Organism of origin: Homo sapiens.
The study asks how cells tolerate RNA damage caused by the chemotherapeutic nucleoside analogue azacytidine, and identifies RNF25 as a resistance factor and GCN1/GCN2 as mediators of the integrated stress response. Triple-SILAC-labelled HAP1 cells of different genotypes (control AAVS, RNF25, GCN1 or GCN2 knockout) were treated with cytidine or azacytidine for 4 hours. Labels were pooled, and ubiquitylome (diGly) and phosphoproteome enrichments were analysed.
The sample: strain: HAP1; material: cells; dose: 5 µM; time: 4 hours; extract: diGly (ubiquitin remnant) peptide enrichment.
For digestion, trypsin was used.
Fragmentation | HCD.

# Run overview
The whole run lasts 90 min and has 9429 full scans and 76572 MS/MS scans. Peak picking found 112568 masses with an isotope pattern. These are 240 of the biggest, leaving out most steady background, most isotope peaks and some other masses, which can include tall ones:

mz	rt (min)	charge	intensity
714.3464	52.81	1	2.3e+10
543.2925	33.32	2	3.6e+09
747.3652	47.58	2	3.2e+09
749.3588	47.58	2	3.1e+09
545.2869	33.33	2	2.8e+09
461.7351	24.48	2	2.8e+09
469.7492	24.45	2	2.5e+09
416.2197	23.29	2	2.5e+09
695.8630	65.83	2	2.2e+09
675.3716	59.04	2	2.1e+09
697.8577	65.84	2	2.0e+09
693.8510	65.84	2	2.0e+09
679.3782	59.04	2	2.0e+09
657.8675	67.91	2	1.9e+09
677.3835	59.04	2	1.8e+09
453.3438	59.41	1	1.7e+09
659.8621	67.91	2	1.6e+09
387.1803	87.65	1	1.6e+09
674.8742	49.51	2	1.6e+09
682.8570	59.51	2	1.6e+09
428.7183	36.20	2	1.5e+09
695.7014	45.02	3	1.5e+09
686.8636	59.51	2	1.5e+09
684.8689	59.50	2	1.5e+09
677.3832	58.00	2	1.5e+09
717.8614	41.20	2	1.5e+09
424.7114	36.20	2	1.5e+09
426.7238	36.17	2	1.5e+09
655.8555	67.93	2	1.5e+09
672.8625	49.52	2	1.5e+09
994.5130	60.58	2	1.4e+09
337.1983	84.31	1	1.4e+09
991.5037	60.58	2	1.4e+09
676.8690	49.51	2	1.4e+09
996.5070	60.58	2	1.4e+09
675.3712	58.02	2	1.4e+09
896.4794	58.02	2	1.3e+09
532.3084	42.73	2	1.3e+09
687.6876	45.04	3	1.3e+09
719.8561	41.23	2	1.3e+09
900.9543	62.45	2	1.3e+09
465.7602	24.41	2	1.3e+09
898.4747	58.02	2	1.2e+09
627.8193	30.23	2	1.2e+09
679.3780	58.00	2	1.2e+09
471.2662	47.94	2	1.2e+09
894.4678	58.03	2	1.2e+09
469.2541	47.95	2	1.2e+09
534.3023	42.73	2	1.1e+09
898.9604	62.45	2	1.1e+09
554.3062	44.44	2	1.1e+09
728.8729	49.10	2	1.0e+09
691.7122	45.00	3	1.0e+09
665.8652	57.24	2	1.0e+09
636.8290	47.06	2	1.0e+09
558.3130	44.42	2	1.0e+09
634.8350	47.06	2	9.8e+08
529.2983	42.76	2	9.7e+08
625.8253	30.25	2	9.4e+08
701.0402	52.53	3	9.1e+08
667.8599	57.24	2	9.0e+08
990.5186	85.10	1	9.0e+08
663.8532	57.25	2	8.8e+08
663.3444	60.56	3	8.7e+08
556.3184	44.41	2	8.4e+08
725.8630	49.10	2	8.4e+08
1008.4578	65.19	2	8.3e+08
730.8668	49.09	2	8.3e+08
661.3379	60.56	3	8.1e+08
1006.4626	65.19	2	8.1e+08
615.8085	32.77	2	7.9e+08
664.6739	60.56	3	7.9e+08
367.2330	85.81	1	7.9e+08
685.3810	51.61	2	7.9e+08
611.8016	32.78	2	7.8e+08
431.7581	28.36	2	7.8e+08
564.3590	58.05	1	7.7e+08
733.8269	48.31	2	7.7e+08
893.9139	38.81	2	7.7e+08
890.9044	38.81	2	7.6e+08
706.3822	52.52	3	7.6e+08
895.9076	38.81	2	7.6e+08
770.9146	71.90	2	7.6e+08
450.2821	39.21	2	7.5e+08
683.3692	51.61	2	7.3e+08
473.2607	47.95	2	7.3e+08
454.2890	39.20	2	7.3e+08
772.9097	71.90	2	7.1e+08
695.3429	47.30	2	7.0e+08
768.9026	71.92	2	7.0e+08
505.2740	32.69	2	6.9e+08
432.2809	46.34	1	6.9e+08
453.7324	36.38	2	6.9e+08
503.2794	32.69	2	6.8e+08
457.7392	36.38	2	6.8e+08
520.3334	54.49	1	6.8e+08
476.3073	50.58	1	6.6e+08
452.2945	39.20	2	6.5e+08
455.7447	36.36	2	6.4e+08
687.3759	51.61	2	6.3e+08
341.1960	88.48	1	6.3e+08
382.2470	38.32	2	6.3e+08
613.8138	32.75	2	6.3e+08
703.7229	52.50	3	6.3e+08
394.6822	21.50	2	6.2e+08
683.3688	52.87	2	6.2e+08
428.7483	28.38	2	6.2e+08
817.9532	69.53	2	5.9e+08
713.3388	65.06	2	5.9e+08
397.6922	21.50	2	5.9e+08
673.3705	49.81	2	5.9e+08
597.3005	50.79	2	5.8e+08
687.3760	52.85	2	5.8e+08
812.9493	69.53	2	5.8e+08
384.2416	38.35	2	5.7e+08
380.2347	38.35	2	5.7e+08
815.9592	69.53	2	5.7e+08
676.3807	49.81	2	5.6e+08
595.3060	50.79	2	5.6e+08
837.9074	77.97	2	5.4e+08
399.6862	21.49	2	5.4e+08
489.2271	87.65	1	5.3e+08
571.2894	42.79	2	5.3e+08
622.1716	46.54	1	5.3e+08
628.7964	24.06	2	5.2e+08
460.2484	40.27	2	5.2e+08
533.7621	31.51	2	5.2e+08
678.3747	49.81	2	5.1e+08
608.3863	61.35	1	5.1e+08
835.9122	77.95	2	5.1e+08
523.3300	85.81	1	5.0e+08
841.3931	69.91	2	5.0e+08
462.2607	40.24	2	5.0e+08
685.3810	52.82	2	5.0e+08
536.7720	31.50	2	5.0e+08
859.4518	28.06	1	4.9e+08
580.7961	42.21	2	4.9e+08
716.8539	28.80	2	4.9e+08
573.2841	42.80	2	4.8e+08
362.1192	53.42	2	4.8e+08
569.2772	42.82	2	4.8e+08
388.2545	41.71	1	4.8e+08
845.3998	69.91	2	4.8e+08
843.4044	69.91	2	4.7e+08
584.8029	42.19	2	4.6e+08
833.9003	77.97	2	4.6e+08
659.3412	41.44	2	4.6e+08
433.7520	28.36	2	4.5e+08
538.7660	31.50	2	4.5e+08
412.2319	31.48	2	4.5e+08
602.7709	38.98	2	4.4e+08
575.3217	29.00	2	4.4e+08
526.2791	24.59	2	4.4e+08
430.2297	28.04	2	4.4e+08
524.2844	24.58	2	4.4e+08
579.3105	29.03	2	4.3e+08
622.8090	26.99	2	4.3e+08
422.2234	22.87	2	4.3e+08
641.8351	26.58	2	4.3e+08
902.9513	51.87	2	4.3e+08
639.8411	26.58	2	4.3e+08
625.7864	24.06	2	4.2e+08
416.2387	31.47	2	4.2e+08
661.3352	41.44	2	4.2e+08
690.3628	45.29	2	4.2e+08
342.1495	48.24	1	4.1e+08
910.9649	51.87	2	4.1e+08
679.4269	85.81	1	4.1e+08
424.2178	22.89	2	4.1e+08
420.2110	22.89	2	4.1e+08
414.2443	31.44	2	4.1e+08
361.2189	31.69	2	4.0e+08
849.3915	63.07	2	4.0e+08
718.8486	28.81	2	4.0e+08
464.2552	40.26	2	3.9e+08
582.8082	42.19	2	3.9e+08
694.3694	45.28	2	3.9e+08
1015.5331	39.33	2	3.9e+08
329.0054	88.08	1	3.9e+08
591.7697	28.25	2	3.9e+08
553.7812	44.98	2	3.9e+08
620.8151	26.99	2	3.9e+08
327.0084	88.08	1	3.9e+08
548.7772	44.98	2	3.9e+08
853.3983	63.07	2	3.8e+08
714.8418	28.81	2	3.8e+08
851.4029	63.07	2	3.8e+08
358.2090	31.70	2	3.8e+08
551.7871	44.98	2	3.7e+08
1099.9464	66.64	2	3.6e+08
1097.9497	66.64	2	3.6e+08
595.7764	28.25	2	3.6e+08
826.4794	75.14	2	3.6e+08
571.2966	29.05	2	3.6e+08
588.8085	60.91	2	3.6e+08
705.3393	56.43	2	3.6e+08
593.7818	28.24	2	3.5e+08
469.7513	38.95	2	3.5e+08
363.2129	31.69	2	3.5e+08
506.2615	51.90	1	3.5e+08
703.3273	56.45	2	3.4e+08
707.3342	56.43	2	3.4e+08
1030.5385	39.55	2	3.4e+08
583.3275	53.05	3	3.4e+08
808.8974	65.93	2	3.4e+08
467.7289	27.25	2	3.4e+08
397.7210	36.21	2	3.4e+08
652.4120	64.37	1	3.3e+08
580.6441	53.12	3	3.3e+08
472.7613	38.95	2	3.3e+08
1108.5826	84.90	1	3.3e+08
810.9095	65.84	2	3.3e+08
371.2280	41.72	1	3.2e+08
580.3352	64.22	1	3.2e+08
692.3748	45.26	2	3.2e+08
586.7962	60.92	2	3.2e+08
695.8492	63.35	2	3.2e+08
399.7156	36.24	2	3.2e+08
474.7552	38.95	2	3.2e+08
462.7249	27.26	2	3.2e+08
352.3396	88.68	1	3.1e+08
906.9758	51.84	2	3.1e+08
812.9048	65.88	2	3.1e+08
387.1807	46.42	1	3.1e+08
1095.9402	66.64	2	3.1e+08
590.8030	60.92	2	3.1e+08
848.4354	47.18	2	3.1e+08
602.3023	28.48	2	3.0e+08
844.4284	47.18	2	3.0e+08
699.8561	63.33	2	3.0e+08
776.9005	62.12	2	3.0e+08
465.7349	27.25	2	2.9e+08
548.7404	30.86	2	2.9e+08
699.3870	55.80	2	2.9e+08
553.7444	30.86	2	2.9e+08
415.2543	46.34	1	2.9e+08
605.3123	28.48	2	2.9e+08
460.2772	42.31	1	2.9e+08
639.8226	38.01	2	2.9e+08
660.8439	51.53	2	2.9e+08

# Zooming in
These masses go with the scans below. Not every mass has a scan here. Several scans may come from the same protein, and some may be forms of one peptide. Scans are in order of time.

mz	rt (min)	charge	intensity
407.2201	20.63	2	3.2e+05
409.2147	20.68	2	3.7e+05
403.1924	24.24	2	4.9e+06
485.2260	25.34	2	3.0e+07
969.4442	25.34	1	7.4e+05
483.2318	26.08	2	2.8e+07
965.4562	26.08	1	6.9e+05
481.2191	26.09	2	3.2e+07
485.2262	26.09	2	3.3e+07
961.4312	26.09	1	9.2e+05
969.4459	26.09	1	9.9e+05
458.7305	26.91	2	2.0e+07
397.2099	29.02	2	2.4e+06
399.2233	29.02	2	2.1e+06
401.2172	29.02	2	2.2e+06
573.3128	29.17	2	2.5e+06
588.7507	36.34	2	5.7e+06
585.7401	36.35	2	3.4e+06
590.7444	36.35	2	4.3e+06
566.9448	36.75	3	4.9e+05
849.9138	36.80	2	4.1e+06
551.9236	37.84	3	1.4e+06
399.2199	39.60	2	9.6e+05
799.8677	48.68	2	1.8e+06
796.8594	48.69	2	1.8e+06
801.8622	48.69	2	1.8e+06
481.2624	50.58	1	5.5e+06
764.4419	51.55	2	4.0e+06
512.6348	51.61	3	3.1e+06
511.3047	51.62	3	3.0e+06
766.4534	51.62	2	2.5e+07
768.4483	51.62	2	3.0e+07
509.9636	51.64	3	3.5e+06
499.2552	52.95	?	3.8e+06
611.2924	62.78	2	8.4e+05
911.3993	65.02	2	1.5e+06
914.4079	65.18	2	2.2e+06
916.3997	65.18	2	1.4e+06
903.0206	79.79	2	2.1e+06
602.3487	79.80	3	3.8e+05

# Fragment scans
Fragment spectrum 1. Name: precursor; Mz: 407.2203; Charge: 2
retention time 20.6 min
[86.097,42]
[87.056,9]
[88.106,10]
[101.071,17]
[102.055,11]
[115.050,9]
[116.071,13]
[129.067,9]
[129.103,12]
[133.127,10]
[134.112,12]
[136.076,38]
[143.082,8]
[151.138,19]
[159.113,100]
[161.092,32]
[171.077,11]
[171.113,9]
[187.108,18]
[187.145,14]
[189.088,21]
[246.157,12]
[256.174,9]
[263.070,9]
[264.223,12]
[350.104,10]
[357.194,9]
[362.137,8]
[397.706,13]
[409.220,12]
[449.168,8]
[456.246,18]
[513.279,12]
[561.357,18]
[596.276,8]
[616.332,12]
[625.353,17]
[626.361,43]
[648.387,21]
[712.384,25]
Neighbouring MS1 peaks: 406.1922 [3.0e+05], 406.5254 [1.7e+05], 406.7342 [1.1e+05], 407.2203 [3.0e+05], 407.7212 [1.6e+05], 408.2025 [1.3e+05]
Proposed peptides:
1. TSDM(ox)VLK(+4)	confident
Protein: Kinetochore-associated protein NSL1 homolog (NSL1, Q96IY1)
Annotation:
mz,ion
86.097,immonium L/I
133.127,y1-H2O
134.112,y1-NH3
151.138,y1
161.092,a2
171.077,b2-H2O
189.088,b2
264.223,y2
350.104,internal-SDM(ox)
362.137,internal-DM(ox)V
449.168,internal-SDM(ox)V
561.357,y5-CH4SO
625.353,y5
648.387,y6-CH4SO
712.384,y6

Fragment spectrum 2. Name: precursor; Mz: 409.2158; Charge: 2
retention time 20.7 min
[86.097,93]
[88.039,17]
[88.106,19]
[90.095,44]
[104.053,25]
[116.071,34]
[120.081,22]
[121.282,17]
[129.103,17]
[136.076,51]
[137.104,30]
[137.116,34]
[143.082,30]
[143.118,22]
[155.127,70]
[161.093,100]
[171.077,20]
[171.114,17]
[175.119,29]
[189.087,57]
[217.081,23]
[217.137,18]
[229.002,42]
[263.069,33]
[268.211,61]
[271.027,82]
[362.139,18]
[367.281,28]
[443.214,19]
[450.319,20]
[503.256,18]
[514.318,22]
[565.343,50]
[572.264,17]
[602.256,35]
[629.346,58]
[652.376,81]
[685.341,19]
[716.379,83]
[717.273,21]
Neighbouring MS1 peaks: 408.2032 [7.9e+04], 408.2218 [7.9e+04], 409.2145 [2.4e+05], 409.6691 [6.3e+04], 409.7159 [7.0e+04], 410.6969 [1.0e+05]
Against scan 1, the neutral mass is about 3.99 Da heavier. Recurring here: scan 1's b2. Shifted by that mass: that scan's y1 to 155.127, y2 to 268.211, y5 to 629.346, y6 to 716.379.
Proposed peptides:
1. TSDM(ox)VLK(+8)	confident
Protein: Kinetochore-associated protein NSL1 homolog (NSL1, Q96IY1)
Annotation:
mz,ion
86.097,immonium L/I
88.039,immonium D
104.053,immonium M
137.116,y1-H2O
155.127,y1
161.093,a2
171.077,b2-H2O
189.087,b2
263.069,internal-DM(ox)
268.211,y2
362.139,internal-DM(ox)V
367.281,y3
450.319,y4-CH4SO
514.318,y4
565.343,y5-CH4SO
629.346,y5
652.376,y6-CH4SO
716.379,y6

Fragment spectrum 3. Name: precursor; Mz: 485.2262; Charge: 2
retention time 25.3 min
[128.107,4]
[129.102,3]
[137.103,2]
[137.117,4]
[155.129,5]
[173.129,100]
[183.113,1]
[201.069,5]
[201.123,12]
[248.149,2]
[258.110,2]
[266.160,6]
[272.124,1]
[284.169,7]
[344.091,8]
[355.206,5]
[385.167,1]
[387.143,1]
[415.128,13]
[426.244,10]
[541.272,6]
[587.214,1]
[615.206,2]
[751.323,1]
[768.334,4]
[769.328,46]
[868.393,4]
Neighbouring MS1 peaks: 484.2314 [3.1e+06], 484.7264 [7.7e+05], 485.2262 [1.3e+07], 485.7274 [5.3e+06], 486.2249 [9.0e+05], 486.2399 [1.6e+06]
Proposed peptides:
1. TVC[+125.0477]DAAEK[+8.0142]	fairly confident
Protein: Perilipin-3 (PLIN3, O60664)
Annotation:
mz,ion
137.117,y1-H2O
155.129,y1
173.129,a2
183.113,b2-H2O
201.123,b2
258.110,internal-DAA
266.160,y2-H2O
272.124,internal-AAE
284.169,y2
344.091,internal-C[+125.0477]D
355.206,y3
385.167,y6++
415.128,internal-C[+125.0477]DA
426.244,y4
541.272,y5
751.323,y6-H2O
769.328,y6
868.393,y7

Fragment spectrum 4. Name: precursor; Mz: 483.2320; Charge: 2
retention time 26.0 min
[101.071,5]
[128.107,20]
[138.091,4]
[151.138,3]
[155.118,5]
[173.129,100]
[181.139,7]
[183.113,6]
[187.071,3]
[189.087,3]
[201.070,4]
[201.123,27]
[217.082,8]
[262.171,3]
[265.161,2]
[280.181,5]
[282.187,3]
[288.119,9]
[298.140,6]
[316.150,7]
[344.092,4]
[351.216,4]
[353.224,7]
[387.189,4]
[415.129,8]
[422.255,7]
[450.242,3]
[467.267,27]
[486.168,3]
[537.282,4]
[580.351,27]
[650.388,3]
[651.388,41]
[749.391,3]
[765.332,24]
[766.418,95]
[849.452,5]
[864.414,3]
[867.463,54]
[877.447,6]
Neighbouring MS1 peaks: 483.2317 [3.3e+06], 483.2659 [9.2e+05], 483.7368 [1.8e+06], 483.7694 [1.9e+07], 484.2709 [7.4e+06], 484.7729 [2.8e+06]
Compared with scan 3, the neutral mass is about 3.99 Da lighter. Recurring here: scan 3's b2. Shifted by that mass: scan 3's y1 to 151.138, y2 to 280.181, y3 to 351.216, y4 to 422.255, y5 to 537.282.
Proposed peptides:
1. TVC[+125.0477]DAAEK[+4.0251]	fairly confident
Protein: Perilipin-3 (PLIN3, O60664)
Annotation:
mz,ion
151.138,y1
173.129,a2
183.113,b2-H2O
201.123,b2
262.171,y2-H2O
280.181,y2
351.216,y3
415.129,internal-C[+125.0477]DA
422.255,y4
486.168,internal-C[+125.0477]DAA
537.282,y5
765.332,y6
864.414,y7

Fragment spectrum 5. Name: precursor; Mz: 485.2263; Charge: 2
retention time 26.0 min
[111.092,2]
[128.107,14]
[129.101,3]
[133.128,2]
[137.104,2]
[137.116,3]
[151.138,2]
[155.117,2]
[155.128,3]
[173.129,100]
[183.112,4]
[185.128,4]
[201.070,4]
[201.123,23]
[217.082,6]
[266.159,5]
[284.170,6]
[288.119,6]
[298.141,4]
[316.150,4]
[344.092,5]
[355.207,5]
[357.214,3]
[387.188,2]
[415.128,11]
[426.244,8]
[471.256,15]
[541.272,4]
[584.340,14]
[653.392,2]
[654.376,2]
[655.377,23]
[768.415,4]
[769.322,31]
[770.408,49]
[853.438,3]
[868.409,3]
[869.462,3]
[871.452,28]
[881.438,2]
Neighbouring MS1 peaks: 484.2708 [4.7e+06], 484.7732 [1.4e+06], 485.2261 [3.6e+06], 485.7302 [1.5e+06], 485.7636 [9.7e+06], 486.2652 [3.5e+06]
Same precursor as scan 3. Shared peaks include that scan's b2, y1, y2, y3, y4, y5 and y6.
Proposed peptides:
1. TVC[+125.0477]DAAEK[+8.0142]	fairly confident
Protein: Perilipin-3 (PLIN3, O60664)
Annotation:
mz,ion
137.116,y1-H2O
155.128,y1
173.129,a2
183.112,b2-H2O
201.123,b2
266.159,y2-H2O
284.170,y2
344.092,internal-C[+125.0477]D
355.207,y3
415.128,internal-C[+125.0477]DA
426.244,y4
541.272,y5
769.322,y6

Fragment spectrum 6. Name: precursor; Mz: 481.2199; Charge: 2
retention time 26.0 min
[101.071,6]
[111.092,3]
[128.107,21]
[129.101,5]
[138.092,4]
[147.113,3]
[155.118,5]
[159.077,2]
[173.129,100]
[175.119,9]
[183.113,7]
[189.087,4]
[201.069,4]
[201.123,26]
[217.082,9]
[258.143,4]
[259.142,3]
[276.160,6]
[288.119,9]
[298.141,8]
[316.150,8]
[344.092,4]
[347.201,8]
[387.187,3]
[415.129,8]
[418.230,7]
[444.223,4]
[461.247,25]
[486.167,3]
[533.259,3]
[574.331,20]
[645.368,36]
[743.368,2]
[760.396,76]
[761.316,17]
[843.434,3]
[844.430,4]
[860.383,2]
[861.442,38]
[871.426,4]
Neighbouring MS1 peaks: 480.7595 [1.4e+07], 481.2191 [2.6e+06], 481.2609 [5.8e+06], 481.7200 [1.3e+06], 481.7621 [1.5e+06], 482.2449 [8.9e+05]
Relative to scan 4, the neutral mass is about 4.02 Da lighter. Shared peaks include scan 4's b2. Moved by the same mass: scan 4's y1 to 147.113, y2 to 276.160, y4 to 418.230, y5 to 533.259, y6 to 761.316.
Proposed peptides:
1. TVC[+125.0477]DAAEK	fairly confident
Protein: Perilipin-3 (PLIN3, O60664)
Annotation:
mz,ion
129.101,y1-H2O
147.113,y1
173.129,a2
183.113,b2-H2O
201.123,b2
258.143,y2-H2O
276.160,y2
415.129,internal-C[+125.0477]DA
418.230,y4
486.167,internal-C[+125.0477]DAA
533.259,y5
761.316,y6
860.383,y7
Probably mixed in: VTDALNATR/2 at m/z 480.76, with y1 175.119, b3 316.150, b4 387.187, y4 461.247, y5 574.331, y6 645.368, y7 760.396, y8 861.442

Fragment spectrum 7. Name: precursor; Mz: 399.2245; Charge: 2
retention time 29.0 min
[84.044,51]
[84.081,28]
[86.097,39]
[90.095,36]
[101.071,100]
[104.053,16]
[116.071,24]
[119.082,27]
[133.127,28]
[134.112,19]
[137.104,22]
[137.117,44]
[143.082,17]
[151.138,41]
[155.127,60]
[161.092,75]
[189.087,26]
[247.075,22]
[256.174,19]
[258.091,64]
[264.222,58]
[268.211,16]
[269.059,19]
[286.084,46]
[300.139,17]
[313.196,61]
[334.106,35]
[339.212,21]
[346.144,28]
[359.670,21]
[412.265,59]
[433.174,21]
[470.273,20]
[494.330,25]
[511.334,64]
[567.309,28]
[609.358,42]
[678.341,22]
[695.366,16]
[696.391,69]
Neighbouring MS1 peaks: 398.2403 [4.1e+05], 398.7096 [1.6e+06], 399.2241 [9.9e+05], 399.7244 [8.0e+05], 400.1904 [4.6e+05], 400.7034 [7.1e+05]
Compared with scan 1, this peptide measures about 15.99 Da lighter. Recurring here: that scan's b2, y1 and y2. Shifted by that mass: scan 1's y5 to 609.358, y6 to 696.391.
Proposed peptides:
1. TSDMVLK(+4)	confident
Protein: Kinetochore-associated protein NSL1 homolog (NSL1, Q96IY1)
Annotation:
mz,ion
86.097,immonium L/I
104.053,immonium M
133.127,y1-H2O
134.112,y1-NH3
151.138,y1
161.092,a2
189.087,b2
264.222,y2
334.106,internal-SDM
346.144,internal-DMV
433.174,internal-SDMV
494.330,y4
609.358,y5
696.391,y6

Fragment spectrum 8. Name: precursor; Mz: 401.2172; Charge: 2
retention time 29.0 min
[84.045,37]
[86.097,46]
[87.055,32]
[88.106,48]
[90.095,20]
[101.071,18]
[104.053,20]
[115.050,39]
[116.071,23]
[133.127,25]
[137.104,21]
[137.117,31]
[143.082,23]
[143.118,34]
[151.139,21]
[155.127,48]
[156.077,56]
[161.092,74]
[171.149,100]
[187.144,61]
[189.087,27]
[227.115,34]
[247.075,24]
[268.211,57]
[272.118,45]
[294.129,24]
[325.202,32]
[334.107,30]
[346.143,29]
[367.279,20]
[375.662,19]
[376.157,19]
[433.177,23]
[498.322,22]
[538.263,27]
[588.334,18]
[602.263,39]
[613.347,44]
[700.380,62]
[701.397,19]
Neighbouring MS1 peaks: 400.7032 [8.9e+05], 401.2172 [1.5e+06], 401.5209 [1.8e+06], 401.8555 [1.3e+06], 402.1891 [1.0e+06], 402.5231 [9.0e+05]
Against scan 2, the neutral mass is about 16.00 Da lighter. The peaks in common include that scan's b2, y1, y2 and y3. Shifted by that mass: that scan's y4 to 498.322, y5 to 613.347, y6 to 700.380.
Proposed peptides:
1. TSDMVLK(+8)	confident
Protein: Kinetochore-associated protein NSL1 homolog (NSL1, Q96IY1)
Annotation:
mz,ion
86.097,immonium L/I
104.053,immonium M
137.117,y1-H2O
155.127,y1
161.092,a2
189.087,b2
268.211,y2
334.107,internal-SDM
346.143,internal-DMV
367.279,y3
433.177,internal-SDMV
498.322,y4
613.347,y5
700.380,y6

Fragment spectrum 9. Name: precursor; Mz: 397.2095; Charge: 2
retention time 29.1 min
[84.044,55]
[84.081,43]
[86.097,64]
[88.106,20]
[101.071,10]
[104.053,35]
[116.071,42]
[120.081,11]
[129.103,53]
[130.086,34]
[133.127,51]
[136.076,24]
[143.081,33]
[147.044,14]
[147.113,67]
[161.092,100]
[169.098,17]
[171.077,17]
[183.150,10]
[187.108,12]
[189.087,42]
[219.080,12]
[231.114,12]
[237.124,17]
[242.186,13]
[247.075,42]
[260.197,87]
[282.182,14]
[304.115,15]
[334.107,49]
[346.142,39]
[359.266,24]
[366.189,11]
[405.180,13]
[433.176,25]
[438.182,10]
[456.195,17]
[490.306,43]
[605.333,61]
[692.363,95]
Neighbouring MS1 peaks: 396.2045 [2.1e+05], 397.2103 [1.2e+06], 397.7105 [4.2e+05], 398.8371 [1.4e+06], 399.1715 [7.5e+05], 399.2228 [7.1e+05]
Against scan 7, this peptide measures about 4.03 Da lighter. The peaks in common include that scan's b2. Moved by the same mass: that scan's y1 to 147.113, y2 to 260.197, y4 to 490.306, y5 to 605.333, y6 to 692.363.
Proposed peptides:
1. TSDMVLK	confident
Protein: Kinetochore-associated protein NSL1 homolog (NSL1, Q96IY1)
Annotation:
mz,ion
84.081,immonium K-NH3
86.097,immonium L/I
104.053,immonium M
129.103,y1-H2O
130.086,y1-NH3
147.113,y1
161.092,a2
171.077,b2-H2O
189.087,b2
219.080,internal-DM-CO
242.186,y2-H2O
247.075,internal-DM
260.197,y2
304.115,b3
334.107,internal-SDM
346.142,internal-DMV
359.266,y3
433.176,internal-SDMV
490.306,y4
605.333,y5
692.363,y6

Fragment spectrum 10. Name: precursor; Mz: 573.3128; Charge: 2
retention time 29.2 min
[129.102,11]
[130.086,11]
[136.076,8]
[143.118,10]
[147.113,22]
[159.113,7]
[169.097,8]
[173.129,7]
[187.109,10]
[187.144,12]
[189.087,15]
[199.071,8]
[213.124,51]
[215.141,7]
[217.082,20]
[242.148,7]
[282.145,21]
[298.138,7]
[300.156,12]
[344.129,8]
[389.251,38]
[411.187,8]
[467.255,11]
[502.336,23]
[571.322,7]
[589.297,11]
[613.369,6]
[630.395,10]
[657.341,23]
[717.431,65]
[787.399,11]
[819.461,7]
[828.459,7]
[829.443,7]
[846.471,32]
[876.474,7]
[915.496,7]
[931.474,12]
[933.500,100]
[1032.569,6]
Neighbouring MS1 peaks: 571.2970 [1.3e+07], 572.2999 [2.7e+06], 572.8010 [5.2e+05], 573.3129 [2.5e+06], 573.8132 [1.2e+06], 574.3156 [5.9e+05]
Proposed peptides:
1. (ac)-AVSESQLK(gg)K	confident
Protein: Tumor susceptibility gene 101 protein (TSG101, Q99816)
Annotation:
mz,ion
129.102,y1-H2O
130.086,y1-NH3
147.113,y1
159.113,internal-VS-CO
169.097,internal-VS-H2O
187.109,internal-VS
189.087,internal-SE-CO
199.071,internal-SE-H2O
213.124,b2
217.082,internal-SE
242.148,internal-QL
282.145,b3-H2O
300.156,b3
389.251,y2
411.187,b4-H2O
467.255,y7++
502.336,y3
571.322,internal-SQLK(gg)
613.369,y4-NH3
630.395,y4
717.431,y5
828.459,y6-H2O
829.443,y6-NH3
846.471,y6
915.496,y7-H2O
933.500,y7
1032.569,y8

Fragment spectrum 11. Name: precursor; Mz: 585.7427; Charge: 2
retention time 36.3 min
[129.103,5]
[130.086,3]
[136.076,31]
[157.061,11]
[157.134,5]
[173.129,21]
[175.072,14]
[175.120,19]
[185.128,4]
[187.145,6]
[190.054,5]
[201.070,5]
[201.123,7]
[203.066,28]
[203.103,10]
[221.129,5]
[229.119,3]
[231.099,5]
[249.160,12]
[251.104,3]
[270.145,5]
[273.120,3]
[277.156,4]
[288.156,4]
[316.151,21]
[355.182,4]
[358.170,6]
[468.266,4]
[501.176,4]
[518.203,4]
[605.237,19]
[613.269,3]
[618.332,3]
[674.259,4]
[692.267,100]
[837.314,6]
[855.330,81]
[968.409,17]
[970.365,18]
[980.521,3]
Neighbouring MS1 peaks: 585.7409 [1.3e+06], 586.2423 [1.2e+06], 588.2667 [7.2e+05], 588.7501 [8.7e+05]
Proposed peptides:
1. SDLYSSC[+125.0477]DR	fairly confident
Protein: RNA binding motif protein, X-linked-like-1 (RBMXL1, Q96E39)
Annotation:
mz,ion
136.076,immonium Y
175.072,a2
175.120,y1
201.123,internal-DL-CO
203.066,b2
229.119,internal-DL
249.160,internal-LY-CO
251.104,internal-YS
273.120,y2-NH3
277.156,internal-LY
288.156,a3
316.151,b3
501.176,y3-NH3
518.203,y3
605.237,y4
674.259,y5-H2O
692.267,y5
837.314,y6-H2O
855.330,y6
968.409,y7

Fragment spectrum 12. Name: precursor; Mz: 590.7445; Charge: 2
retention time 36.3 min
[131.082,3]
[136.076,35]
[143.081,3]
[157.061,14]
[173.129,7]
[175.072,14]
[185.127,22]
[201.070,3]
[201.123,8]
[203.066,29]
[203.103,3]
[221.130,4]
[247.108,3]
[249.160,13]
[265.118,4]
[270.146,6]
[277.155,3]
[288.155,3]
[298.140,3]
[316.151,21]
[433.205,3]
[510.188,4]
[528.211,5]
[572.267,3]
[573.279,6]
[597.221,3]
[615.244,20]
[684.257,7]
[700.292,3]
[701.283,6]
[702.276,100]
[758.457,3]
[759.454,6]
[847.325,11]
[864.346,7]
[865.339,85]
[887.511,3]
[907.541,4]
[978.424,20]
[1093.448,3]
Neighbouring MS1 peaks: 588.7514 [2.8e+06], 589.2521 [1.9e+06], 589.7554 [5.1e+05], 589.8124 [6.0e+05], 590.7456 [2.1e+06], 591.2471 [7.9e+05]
Compared with scan 11, this peptide measures about 10.00 Da heavier. Shared peaks include that scan's b2 and b3. Shifted by that mass: scan 11's y1 to 185.127, y3 to 528.211, y4 to 615.244, y5 to 702.276, y6 to 865.339.
Proposed peptides:
1. SDLYSSC[+125.0477]DR[+10.0083]	fairly confident
Protein: RNA binding motif protein, X-linked-like-1 (RBMXL1, Q96E39)
Annotation:
mz,ion
136.076,immonium Y
175.072,a2
185.127,y1
203.066,b2
249.160,internal-LY-CO
277.155,internal-LY
288.155,a3
298.140,b3-H2O
316.151,b3
528.211,y3
615.244,y4
702.276,y5
847.325,y6-H2O
865.339,y6
978.424,y7
1093.448,y8

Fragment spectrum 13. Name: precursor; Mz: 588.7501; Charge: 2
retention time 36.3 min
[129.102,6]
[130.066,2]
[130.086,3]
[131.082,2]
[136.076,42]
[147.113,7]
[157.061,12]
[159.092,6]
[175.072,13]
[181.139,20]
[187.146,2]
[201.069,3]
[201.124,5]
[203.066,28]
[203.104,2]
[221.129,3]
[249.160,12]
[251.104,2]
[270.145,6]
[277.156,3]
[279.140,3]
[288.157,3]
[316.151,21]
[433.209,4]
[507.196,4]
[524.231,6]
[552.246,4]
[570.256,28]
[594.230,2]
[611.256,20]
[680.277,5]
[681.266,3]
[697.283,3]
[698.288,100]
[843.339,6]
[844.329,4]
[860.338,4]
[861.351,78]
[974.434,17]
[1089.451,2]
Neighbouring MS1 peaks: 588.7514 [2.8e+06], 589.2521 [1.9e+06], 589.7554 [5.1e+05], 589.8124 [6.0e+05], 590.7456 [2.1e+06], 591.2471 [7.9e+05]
Relative to scan 11, the neutral mass is about 6.01 Da heavier. Recurring here: scan 11's b2 and b3. Shifted by that mass: that scan's y1 to 181.139, y4 to 611.256, y5 to 698.288, y6 to 861.351, y7 to 974.434.
Proposed peptides:
1. SDLYSSC[+125.0477]DR[+6.0201]	fairly confident
Protein: RNA binding motif protein, X-linked-like-1 (RBMXL1, Q96E39)
Annotation:
mz,ion
136.076,immonium Y
175.072,a2
181.139,y1
203.066,b2
249.160,internal-LY-CO
251.104,internal-YS
277.156,internal-LY
279.140,y2-NH3
288.157,a3
316.151,b3
507.196,y3-NH3
594.230,y4-NH3
611.256,y4
680.277,y5-H2O
681.266,y5-NH3
698.288,y5
843.339,y6-H2O
844.329,y6-NH3
861.351,y6
974.434,y7

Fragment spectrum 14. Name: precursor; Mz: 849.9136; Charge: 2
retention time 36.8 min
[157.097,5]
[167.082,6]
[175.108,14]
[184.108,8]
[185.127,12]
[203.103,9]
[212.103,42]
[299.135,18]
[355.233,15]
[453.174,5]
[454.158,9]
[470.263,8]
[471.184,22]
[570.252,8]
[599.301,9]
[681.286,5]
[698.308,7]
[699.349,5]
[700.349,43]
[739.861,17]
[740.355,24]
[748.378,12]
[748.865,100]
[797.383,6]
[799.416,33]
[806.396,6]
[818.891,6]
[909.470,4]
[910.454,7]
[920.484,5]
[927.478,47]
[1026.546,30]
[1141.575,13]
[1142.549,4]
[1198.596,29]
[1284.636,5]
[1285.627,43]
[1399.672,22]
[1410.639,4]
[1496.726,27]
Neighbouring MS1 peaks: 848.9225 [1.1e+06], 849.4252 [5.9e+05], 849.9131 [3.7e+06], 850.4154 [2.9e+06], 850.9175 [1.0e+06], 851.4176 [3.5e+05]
Proposed peptides:
1. TTPNSGDVQVTEDAVR(+10)	confident
Protein: General transcription factor IIF subunit 1 (GTF2F1, P35269)
Annotation:
mz,ion
175.108,a2
184.108,internal-PN-CO
185.127,y1
203.103,b2
212.103,internal-PN
299.135,internal-PNS
355.233,y3
470.263,y4
471.184,internal-PNSGD
570.252,internal-PNSGDV
599.301,y5
700.349,y6
739.861,y14-H2O++
740.355,y14-NH3++
748.865,y14++
799.416,y7
909.470,y8-H2O
910.454,y8-NH3
927.478,y8
1026.546,y9
1141.575,y10
1198.596,y11
1285.627,y12
1399.672,y13
1496.726,y14

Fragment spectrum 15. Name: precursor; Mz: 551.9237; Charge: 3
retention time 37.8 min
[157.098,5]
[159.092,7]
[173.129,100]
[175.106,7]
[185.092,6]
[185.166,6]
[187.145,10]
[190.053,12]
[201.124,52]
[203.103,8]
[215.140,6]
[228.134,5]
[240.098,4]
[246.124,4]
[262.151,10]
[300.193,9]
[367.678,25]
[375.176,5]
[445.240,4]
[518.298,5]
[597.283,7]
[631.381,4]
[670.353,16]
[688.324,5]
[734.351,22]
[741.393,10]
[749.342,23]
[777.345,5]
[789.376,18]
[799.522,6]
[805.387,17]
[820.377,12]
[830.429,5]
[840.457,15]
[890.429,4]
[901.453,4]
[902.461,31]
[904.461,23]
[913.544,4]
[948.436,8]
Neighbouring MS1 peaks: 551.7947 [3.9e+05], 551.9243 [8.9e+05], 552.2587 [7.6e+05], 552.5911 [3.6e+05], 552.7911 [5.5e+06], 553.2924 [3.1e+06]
Proposed peptides: not identified

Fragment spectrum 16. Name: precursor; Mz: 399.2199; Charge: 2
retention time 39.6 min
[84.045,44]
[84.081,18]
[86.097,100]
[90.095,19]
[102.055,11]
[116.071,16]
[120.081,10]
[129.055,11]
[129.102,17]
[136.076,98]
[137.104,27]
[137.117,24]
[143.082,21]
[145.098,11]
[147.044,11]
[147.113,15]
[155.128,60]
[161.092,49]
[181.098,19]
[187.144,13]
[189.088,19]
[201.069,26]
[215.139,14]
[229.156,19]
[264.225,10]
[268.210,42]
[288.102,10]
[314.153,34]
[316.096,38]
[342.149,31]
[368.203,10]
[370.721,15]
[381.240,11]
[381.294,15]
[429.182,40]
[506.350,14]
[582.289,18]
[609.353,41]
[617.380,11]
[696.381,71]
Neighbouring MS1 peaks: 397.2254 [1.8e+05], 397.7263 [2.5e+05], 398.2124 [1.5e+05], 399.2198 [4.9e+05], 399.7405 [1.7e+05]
Proposed peptides:
1. TSDMVLK(+4)	tentative
Protein: Kinetochore-associated protein NSL1 homolog (NSL1, Q96IY1), if the peptide is right
Annotation:
mz,ion
86.097,immonium L/I
161.092,a2
189.088,b2
264.225,y2
609.353,y5
696.381,y6

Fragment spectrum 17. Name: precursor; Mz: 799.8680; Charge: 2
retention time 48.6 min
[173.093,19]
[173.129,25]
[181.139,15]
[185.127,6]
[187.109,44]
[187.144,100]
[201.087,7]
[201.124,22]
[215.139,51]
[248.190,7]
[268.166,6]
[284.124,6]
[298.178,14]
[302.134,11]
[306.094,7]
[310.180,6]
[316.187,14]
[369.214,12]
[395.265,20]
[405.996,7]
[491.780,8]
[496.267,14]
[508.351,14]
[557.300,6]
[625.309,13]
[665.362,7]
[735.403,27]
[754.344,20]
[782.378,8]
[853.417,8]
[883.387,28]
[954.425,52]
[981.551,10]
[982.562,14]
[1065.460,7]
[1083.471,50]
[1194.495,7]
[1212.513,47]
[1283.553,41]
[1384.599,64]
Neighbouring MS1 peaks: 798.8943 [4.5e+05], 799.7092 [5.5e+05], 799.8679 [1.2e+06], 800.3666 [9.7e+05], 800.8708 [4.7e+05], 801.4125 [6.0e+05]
Proposed peptides:
1. TLTAEEAEEEWER(+6)	confident
Protein: General transcription factor IIF subunit 1 (GTF2F1, P35269)
Annotation:
mz,ion
173.093,internal-TA
181.139,y1
187.144,a2
201.087,internal-AE
215.139,b2
284.124,internal-TAE-H2O
298.178,b3-H2O
302.134,internal-TAE
310.180,y2
316.187,b3
369.214,b4-H2O
496.267,y3
625.309,y4
754.344,y5
883.387,y6
954.425,y7
1065.460,y8-H2O
1083.471,y8
1194.495,y9-H2O
1212.513,y9
1283.553,y10
1384.599,y11

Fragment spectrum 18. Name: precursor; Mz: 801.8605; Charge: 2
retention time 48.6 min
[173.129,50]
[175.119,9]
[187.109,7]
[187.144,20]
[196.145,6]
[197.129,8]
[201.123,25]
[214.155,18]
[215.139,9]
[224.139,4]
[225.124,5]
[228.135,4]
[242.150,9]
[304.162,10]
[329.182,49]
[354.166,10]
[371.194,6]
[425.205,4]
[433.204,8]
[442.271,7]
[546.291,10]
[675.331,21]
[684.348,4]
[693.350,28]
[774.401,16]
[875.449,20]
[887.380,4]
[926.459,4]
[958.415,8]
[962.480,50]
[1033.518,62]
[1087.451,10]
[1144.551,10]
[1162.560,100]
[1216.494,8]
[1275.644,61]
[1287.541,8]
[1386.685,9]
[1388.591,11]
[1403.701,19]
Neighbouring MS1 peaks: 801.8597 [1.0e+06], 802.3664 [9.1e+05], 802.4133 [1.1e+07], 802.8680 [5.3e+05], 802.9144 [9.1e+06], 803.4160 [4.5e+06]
Compared with scan 17, the neutral mass is about 3.98 Da heavier. The peaks in common include that scan's b2. Shifted by that mass: scan 17's y6 to 887.380, y7 to 958.415, y8 to 1087.451, y9 to 1216.494, y10 to 1287.541.
Proposed peptides:
1. TLTAEEAEEEWER(+10)	fairly confident
Protein: General transcription factor IIF subunit 1 (GTF2F1, P35269)
Annotation:
mz,ion
187.144,a2
197.129,b2-H2O
215.139,b2
887.380,y6
958.415,y7
1087.451,y8
1216.494,y9
1287.541,y10
1388.591,y11

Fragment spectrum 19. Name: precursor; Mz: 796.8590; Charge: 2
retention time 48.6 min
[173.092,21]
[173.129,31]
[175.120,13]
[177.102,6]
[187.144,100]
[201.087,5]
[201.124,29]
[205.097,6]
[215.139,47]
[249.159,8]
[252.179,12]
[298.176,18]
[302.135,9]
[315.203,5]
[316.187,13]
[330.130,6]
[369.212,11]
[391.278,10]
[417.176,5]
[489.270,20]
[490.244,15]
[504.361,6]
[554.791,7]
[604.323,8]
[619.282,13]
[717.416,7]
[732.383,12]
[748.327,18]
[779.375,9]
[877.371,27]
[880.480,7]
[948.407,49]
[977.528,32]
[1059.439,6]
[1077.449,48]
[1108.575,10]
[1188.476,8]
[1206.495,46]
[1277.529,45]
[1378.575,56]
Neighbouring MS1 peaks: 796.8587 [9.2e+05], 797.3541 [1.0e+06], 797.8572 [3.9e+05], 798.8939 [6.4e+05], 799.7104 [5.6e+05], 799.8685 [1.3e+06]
Relative to scan 17, this peptide measures about 6.02 Da lighter. Recurring here: that scan's b2 and b3. Moved by the same mass: scan 17's y1 to 175.120, y3 to 490.244, y4 to 619.282, y5 to 748.327, y6 to 877.371.
Proposed peptides:
1. TLTAEEAEEEWER	confident
Protein: General transcription factor IIF subunit 1 (GTF2F1, P35269)
Annotation:
mz,ion
173.092,internal-TA
175.120,y1
187.144,a2
201.087,internal-AE
215.139,b2
298.176,b3-H2O
302.135,internal-TAE
316.187,b3
330.130,internal-AEE
369.212,b4-H2O
490.244,y3
619.282,y4
748.327,y5
877.371,y6
948.407,y7
1059.439,y8-H2O
1077.449,y8
1188.476,y9-H2O
1206.495,y9
1277.529,y10
1378.575,y11

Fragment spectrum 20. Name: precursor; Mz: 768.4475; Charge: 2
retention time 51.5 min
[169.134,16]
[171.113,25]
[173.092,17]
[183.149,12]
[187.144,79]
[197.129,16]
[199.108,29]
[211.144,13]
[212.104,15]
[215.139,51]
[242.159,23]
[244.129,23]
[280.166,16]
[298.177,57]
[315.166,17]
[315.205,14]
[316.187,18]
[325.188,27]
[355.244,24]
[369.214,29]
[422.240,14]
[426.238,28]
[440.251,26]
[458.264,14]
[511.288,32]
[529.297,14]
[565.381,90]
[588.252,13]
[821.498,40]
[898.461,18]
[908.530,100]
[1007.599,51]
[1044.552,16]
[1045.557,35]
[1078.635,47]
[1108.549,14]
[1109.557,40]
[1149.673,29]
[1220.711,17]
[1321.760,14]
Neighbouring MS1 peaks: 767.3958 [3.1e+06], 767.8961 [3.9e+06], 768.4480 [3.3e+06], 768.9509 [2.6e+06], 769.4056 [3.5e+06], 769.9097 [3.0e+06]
Proposed peptides:
1. TLTAAAVSGAQPILSK(+8)	confident
Protein: Perilipin-3 (PLIN3, O60664)
Annotation:
mz,ion
171.113,internal-AV
173.092,internal-TA
183.149,internal-PI-CO
187.144,a2
197.129,b2-H2O
211.144,internal-PI
215.139,b2
242.159,y2
244.129,internal-TAA
298.177,b3-H2O
315.166,internal-TAAA
316.187,b3
355.244,y3
369.214,b4-H2O
440.251,b5-H2O
458.264,b5
511.288,b6-H2O
529.297,b6
565.381,y5
821.498,y8
908.530,y9
1007.599,y10
1078.635,y11
1149.673,y12
1220.711,y13
1321.760,y14

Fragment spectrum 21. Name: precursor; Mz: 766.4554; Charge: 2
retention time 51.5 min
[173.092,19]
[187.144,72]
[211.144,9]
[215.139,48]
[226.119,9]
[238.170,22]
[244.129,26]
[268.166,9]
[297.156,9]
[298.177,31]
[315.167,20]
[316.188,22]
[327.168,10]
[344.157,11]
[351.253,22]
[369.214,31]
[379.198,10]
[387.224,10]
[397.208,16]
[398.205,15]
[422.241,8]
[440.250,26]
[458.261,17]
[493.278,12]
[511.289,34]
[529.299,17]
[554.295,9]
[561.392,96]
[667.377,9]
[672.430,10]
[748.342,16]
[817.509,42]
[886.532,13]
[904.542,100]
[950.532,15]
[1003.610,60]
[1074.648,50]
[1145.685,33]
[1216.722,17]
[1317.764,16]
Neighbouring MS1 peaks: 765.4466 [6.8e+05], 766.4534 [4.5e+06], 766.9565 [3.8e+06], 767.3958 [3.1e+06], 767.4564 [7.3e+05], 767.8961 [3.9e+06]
Compared with scan 20, the neutral mass is about 3.98 Da lighter. Shared peaks include that scan's b2, b3, b5 and b6. Shifted by that mass: that scan's y2 to 238.170, y3 to 351.253, y5 to 561.392, y8 to 817.509, y9 to 904.542.
Proposed peptides:
1. TLTAAAVSGAQPILSK(+4)	confident
Protein: Perilipin-3 (PLIN3, O60664)
Annotation:
mz,ion
173.092,internal-TA
187.144,a2
211.144,internal-PI
215.139,b2
226.119,internal-QP
238.170,y2
244.129,internal-TAA
297.156,internal-AQP
298.177,b3-H2O
315.167,internal-TAAA
316.188,b3
344.157,internal-SGAQ
351.253,y3
369.214,b4-H2O
387.224,b4
440.250,b5-H2O
458.261,b5
511.289,b6-H2O
529.299,b6
561.392,y5
672.430,y6-NH3
817.509,y8
886.532,y9-H2O
904.542,y9
1003.610,y10
1074.648,y11
1145.685,y12
1216.722,y13
1317.764,y14

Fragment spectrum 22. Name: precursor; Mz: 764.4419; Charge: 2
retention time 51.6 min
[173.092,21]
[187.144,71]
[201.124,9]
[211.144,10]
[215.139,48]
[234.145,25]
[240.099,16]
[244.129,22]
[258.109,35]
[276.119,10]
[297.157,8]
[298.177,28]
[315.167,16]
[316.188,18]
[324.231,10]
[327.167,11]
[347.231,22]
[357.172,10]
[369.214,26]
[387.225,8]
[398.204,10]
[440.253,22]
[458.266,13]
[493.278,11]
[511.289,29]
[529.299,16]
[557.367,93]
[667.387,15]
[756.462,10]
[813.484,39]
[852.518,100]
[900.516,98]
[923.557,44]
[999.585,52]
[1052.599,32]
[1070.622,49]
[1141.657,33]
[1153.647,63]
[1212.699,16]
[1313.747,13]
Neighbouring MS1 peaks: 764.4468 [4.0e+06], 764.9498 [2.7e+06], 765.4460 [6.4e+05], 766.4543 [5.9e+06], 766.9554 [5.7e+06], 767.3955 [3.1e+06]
Against scan 21, the neutral mass is about 4.03 Da lighter. Shared peaks include that scan's b2, b3, b4, b5 and b6. Shifted by that mass: scan 21's y2 to 234.145, y3 to 347.231, y5 to 557.367, y8 to 813.484, y9 to 900.516.
Proposed peptides:
1. TLTAAAVSGAQPILSK	confident
Protein: Perilipin-3 (PLIN3, O60664)
Annotation:
mz,ion
173.092,internal-TA
187.144,a2
201.124,internal-LS
211.144,internal-PI
215.139,b2
234.145,y2
244.129,internal-TAA
297.157,internal-AQP
298.177,b3-H2O
315.167,internal-TAAA
316.188,b3
324.231,internal-PIL
347.231,y3
369.214,b4-H2O
387.225,b4
440.253,b5-H2O
458.266,b5
511.289,b6-H2O
529.299,b6
557.367,y5
756.462,y7
813.484,y8
900.516,y9
999.585,y10
1070.622,y11
1141.657,y12
1212.699,y13
1313.747,y14

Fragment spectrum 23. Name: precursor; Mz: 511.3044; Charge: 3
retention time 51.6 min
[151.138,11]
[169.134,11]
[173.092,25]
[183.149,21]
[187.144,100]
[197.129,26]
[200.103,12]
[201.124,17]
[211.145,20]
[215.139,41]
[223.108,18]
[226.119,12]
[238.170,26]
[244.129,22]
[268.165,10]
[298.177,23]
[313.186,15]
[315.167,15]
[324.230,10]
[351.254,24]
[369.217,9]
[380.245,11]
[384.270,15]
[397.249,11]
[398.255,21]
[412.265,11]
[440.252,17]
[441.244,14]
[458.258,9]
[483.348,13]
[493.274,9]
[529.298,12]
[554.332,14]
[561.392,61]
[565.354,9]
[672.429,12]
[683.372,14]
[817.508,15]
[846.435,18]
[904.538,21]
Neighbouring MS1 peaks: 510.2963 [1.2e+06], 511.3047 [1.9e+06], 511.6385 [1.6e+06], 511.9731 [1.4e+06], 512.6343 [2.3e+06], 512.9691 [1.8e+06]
Same neutral mass as scan 21, in a different charge state and at about the same time. The peaks in common include scan 21's b2, b5, b6, y2, y3, y5, y8 and y9.
Proposed peptides:
1. TLTAAAVSGAQPILSK(+4)	confident
Protein: Perilipin-3 (PLIN3, O60664)
Annotation:
mz,ion
151.138,y1
173.092,internal-TA
183.149,internal-PI-CO
187.144,a2
197.129,b2-H2O
200.103,internal-AQ
201.124,internal-LS
211.145,internal-PI
215.139,b2
226.119,internal-QP
238.170,y2
244.129,internal-TAA
298.177,b3-H2O
313.186,internal-AAAV
315.167,internal-TAAA
324.230,internal-PIL
351.254,y3
369.217,b4-H2O
440.252,b5-H2O
458.258,b5
529.298,b6
561.392,y5
672.429,y6-NH3
817.508,y8
904.538,y9

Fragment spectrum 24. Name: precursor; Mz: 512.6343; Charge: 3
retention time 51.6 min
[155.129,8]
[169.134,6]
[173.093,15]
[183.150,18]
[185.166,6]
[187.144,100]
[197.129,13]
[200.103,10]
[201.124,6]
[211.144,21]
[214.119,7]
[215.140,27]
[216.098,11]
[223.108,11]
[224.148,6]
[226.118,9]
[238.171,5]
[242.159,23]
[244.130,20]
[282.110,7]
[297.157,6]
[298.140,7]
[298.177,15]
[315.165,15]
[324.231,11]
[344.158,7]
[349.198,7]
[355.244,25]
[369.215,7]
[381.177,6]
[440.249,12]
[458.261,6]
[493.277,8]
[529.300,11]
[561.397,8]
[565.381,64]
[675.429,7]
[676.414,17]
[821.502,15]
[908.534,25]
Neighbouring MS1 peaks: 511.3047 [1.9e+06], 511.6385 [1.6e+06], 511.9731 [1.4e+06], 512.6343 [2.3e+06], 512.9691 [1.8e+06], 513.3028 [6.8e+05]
The same neutral mass as scan 20, at another charge and at about the same time. The peaks in common include that scan's b2, b5, b6, y2, y3, y5, y8 and y9.
Proposed peptides:
1. TLTAAAVSGAQPILSK(+8)	confident
Protein: Perilipin-3 (PLIN3, O60664)
Annotation:
mz,ion
155.129,y1
173.093,internal-TA
183.150,internal-PI-CO
187.144,a2
197.129,b2-H2O
200.103,internal-AQ
201.124,internal-LS
211.144,internal-PI
214.119,internal-AAA
215.140,b2
216.098,internal-SGA
224.148,y2-H2O
226.118,internal-QP
242.159,y2
244.130,internal-TAA
297.157,internal-AQP
298.177,b3-H2O
315.165,internal-TAAA
324.231,internal-PIL
344.158,internal-SGAQ
355.244,y3
369.215,b4-H2O
440.249,b5-H2O
458.261,b5
529.300,b6
565.381,y5
675.429,y6-H2O
676.414,y6-NH3
821.502,y8
908.534,y9

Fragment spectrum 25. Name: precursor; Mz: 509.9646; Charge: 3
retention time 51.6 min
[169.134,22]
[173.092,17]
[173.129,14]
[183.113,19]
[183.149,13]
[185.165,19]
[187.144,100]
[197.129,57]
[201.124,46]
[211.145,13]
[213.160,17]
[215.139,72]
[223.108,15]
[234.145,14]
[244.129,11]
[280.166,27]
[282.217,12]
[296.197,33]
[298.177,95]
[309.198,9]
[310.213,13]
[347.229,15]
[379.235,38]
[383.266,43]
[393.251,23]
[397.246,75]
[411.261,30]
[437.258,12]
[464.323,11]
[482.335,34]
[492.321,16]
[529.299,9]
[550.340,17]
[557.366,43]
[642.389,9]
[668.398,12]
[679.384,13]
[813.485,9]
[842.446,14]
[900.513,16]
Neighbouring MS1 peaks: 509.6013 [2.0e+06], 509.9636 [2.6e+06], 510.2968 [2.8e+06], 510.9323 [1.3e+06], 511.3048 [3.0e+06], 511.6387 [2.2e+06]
The same neutral mass as scan 22, in a different charge state and at about the same time. The peaks in common include that scan's b2, b6, y2, y3, y5, y8 and y9.
Proposed peptides:
1. TLTAAAVSGAQPILSK	fairly confident
Protein: Perilipin-3 (PLIN3, O60664)
Annotation:
mz,ion
173.092,internal-TA
173.129,internal-LS-CO
183.113,internal-LS-H2O
183.149,internal-PI-CO
187.144,a2
197.129,b2-H2O
201.124,internal-LS
211.145,internal-PI
215.139,b2
234.145,y2
244.129,internal-TAA
298.177,b3-H2O
347.229,y3
411.261,internal-PILS
529.299,b6
557.366,y5
668.398,y6-NH3
813.485,y8
900.513,y9

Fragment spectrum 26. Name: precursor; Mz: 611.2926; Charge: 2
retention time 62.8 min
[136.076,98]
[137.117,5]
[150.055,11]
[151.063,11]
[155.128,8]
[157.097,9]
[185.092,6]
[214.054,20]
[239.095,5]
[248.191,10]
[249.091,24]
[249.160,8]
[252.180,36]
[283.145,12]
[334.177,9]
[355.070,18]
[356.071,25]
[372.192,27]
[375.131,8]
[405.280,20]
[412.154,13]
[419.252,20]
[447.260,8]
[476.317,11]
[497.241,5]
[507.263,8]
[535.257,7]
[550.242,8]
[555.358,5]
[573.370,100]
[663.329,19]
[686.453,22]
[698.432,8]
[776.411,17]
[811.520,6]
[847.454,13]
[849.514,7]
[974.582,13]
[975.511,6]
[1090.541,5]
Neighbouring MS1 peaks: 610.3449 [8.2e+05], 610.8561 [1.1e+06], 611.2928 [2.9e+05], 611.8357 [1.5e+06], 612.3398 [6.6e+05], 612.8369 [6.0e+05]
Proposed peptides:
1. MDQAIIFC[+125.0477]R	fairly confident
Protein: ATP-dependent RNA helicase DDX1 (DDX1, Q92499)
Annotation:
mz,ion
375.131,b3
550.242,y3
663.329,y4
776.411,y5
847.454,y6
975.511,y7
1090.541,y8

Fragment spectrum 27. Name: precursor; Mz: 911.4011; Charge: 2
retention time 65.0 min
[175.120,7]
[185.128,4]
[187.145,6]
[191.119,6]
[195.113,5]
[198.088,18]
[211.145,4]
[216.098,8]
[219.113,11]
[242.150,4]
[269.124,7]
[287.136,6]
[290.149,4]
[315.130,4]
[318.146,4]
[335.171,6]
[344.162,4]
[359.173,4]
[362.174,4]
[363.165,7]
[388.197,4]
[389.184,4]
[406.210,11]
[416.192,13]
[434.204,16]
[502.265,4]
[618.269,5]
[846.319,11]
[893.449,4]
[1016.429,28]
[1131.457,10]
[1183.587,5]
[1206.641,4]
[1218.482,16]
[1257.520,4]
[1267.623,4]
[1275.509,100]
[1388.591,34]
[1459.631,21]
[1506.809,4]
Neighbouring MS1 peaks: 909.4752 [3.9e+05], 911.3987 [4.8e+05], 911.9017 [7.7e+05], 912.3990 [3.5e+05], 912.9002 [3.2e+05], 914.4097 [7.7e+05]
Proposed peptides:
1. GSAFAIGSDGLC[+125.0477]C[+125.0477]QSR	fairly confident
Protein: ATP-dependent RNA helicase DDX1 (DDX1, Q92499)
Annotation:
mz,ion
175.120,y1
185.128,internal-AI
191.119,internal-AF-CO
198.088,b3-H2O
216.098,b3
219.113,internal-AF
242.150,internal-AIG
290.149,internal-AFA
335.171,a4
363.165,b4
406.210,a5
416.192,b5-H2O
434.204,b5
618.269,y4
846.319,y5
1016.429,y7
1131.457,y8
1218.482,y9
1275.509,y10
1388.591,y11
1459.631,y12

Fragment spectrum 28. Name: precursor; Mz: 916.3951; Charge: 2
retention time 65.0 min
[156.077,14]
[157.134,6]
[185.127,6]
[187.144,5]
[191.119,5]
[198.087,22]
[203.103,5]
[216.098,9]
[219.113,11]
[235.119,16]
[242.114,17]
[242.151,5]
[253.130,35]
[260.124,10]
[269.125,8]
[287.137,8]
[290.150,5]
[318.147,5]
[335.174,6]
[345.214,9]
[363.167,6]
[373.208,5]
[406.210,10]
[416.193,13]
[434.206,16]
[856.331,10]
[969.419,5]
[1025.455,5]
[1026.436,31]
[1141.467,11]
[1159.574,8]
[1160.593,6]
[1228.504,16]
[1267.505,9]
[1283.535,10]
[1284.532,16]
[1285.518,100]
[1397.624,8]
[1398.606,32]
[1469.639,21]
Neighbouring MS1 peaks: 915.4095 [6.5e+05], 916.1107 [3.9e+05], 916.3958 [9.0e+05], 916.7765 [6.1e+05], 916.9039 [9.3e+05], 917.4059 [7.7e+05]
Compared with scan 27, this peptide measures about 9.99 Da heavier. Recurring here: that scan's b3, b4 and b5. Shifted by that mass: that scan's y7 to 1026.436, y8 to 1141.467, y10 to 1285.518, y11 to 1398.606, y12 to 1469.639.
Proposed peptides:
1. GSAFAIGSDGLC[+125.0477]C[+125.0477]QSR[+10.0083]	fairly confident
Protein: ATP-dependent RNA helicase DDX1 (DDX1, Q92499)
Annotation:
mz,ion
185.127,y1
191.119,internal-AF-CO
198.087,b3-H2O
216.098,b3
219.113,internal-AF
242.151,internal-AIG
290.150,internal-AFA
335.174,a4
363.167,b4
406.210,a5
416.193,b5-H2O
434.206,b5
856.331,y5
969.419,y6
1026.436,y7
1141.467,y8
1228.504,y9
1267.505,y10-H2O
1285.518,y10
1398.606,y11
1469.639,y12

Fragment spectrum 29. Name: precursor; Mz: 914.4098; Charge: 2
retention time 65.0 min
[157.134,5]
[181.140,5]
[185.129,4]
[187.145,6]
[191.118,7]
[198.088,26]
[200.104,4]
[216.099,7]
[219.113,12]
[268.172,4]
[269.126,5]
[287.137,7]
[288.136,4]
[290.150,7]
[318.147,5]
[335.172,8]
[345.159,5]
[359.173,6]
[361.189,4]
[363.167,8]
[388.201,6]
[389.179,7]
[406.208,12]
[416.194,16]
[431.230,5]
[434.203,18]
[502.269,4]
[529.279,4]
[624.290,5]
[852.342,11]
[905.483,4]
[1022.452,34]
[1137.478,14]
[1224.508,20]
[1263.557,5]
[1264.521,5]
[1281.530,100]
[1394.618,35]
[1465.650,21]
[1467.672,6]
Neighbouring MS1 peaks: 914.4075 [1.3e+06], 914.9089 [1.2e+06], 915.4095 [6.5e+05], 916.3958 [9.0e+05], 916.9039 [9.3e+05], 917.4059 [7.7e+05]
Compared with scan 27, this peptide measures about 6.02 Da heavier. The peaks in common include that scan's b3, b4 and b5. Shifted by that mass: that scan's y1 to 181.140, y4 to 624.290, y5 to 852.342, y7 to 1022.452, y8 to 1137.478.
Proposed peptides:
1. GSAFAIGSDGLC[+125.0477]C[+125.0477]QSR[+6.0201]	fairly confident
Protein: ATP-dependent RNA helicase DDX1 (DDX1, Q92499)
Annotation:
mz,ion
157.134,internal-AI-CO
181.140,y1
185.129,internal-AI
191.118,internal-AF-CO
198.088,b3-H2O
216.099,b3
219.113,internal-AF
268.172,y2
290.150,internal-AFA
335.172,a4
345.159,b4-H2O
363.167,b4
406.208,a5
416.194,b5-H2O
434.203,b5
529.279,b6-H2O
624.290,y4
852.342,y5
1022.452,y7
1137.478,y8
1224.508,y9
1281.530,y10
1394.618,y11
1465.650,y12

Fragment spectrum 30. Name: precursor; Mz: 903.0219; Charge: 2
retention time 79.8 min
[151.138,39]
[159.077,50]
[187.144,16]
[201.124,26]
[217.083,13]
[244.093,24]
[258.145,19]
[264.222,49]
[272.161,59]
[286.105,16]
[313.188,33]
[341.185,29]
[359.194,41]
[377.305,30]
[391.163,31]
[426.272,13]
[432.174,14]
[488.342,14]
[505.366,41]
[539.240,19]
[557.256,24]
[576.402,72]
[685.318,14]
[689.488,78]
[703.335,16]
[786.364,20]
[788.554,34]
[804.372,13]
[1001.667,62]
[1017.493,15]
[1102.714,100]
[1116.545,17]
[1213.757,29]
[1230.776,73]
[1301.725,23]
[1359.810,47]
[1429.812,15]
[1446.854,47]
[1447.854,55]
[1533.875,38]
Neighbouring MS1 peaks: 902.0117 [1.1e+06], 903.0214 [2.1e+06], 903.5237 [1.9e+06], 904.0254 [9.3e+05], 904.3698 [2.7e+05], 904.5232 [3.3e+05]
Proposed peptides:
1. TGLSSEQTVNVLAQILK(+4)	confident
Protein: General transcription factor IIF subunit 1 (GTF2F1, P35269)
Annotation:
mz,ion
151.138,y1
159.077,b2
201.124,internal-LS
217.083,internal-SE
258.145,internal-GLS
264.222,y2
272.161,b3
313.188,internal-VNV
341.185,b4-H2O
359.194,b4
377.305,y3
426.272,internal-VNVL
432.174,internal-SSEQ
488.342,y4-NH3
505.366,y4
557.256,b6-H2O
576.402,y5
685.318,b7-H2O
689.488,y6
703.335,b7
786.364,b8-H2O
788.554,y7
804.372,b8
1001.667,y9
1017.493,b10
1102.714,y10
1116.545,b11
1213.757,y11-NH3
1230.776,y11
1359.810,y12
1429.812,y13-NH3
1446.854,y13
1447.854,y13 isotope
1533.875,y14

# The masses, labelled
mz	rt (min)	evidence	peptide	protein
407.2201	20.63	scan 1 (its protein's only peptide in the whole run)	TSDM(ox)VLK(+4)	NSL1 (rests on one peptide)
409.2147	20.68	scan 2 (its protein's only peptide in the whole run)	TSDM(ox)VLK(+8)	NSL1 (rests on one peptide)
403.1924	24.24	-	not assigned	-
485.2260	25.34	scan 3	TVC[+125.0477]DAAEK[+8.0142]	PLIN3
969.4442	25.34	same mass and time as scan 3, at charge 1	TVC[+125.0477]DAAEK[+8.0142]	PLIN3
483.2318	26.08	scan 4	TVC[+125.0477]DAAEK[+4.0251]	PLIN3
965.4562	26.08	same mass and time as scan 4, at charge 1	TVC[+125.0477]DAAEK[+4.0251]	PLIN3
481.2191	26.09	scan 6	TVC[+125.0477]DAAEK	PLIN3
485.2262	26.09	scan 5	TVC[+125.0477]DAAEK[+8.0142]	PLIN3
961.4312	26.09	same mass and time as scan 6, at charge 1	TVC[+125.0477]DAAEK	PLIN3
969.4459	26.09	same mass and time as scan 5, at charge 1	TVC[+125.0477]DAAEK[+8.0142]	PLIN3
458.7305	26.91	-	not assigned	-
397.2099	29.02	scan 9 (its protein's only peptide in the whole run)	TSDMVLK	NSL1 (rests on one peptide)
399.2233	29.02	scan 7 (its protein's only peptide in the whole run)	TSDMVLK(+4)	NSL1 (rests on one peptide)
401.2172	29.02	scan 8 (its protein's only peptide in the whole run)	TSDMVLK(+8)	NSL1 (rests on one peptide)
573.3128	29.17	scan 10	(ac)-AVSESQLK(gg)K	TSG101
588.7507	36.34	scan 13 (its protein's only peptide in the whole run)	SDLYSSC[+125.0477]DR[+6.0201]	RBMXL1 (rests on one peptide)
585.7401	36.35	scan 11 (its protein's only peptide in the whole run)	SDLYSSC[+125.0477]DR	RBMXL1 (rests on one peptide)
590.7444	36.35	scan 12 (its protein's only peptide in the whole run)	SDLYSSC[+125.0477]DR[+10.0083]	RBMXL1 (rests on one peptide)
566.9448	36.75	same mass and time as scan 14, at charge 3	TTPNSGDVQVTEDAVR(+10)	GTF2F1
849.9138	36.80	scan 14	TTPNSGDVQVTEDAVR(+10)	GTF2F1
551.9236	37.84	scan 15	not assigned	-
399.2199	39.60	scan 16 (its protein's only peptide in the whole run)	TSDMVLK(+4) (only a guess)	NSL1, if the peptide is right (rests on one peptide)
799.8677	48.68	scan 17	TLTAEEAEEEWER(+6)	GTF2F1
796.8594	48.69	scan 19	TLTAEEAEEEWER	GTF2F1
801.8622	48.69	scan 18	TLTAEEAEEEWER(+10)	GTF2F1
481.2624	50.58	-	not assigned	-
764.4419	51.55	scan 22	TLTAAAVSGAQPILSK	PLIN3
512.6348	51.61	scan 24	TLTAAAVSGAQPILSK(+8)	PLIN3
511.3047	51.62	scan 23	TLTAAAVSGAQPILSK(+4)	PLIN3
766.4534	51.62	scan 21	TLTAAAVSGAQPILSK(+4)	PLIN3
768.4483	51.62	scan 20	TLTAAAVSGAQPILSK(+8)	PLIN3
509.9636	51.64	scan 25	TLTAAAVSGAQPILSK	PLIN3
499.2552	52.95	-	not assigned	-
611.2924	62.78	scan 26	MDQAIIFC[+125.0477]R	DDX1
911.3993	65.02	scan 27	GSAFAIGSDGLC[+125.0477]C[+125.0477]QSR	DDX1
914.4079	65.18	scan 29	GSAFAIGSDGLC[+125.0477]C[+125.0477]QSR[+6.0201]	DDX1
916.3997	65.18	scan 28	GSAFAIGSDGLC[+125.0477]C[+125.0477]QSR[+10.0083]	DDX1
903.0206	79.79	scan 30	TGLSSEQTVNVLAQILK(+4)	GTF2F1
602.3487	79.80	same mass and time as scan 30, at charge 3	TGLSSEQTVNVLAQILK(+4)	GTF2F1

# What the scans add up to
- Scans 3, 4, 5, 6, 20, 21, 22, 23, 24 and 25: 2 peptides of Perilipin-3 (PLIN3, O60664). These scans cover residues 58-65 and 69-84 of its 434 residues.
- Scans 14, 17, 18, 19 and 30: 3 peptides of General transcription factor IIF subunit 1 (GTF2F1, P35269). These scans cover residues 154-166, 445-460 and 482-498 of its 517 residues.
- Scans 26, 27, 28 and 29: 2 peptides of ATP-dependent RNA helicase DDX1 (DDX1, Q92499). These scans cover residues 99-114 and 506-514 of its 740 residues.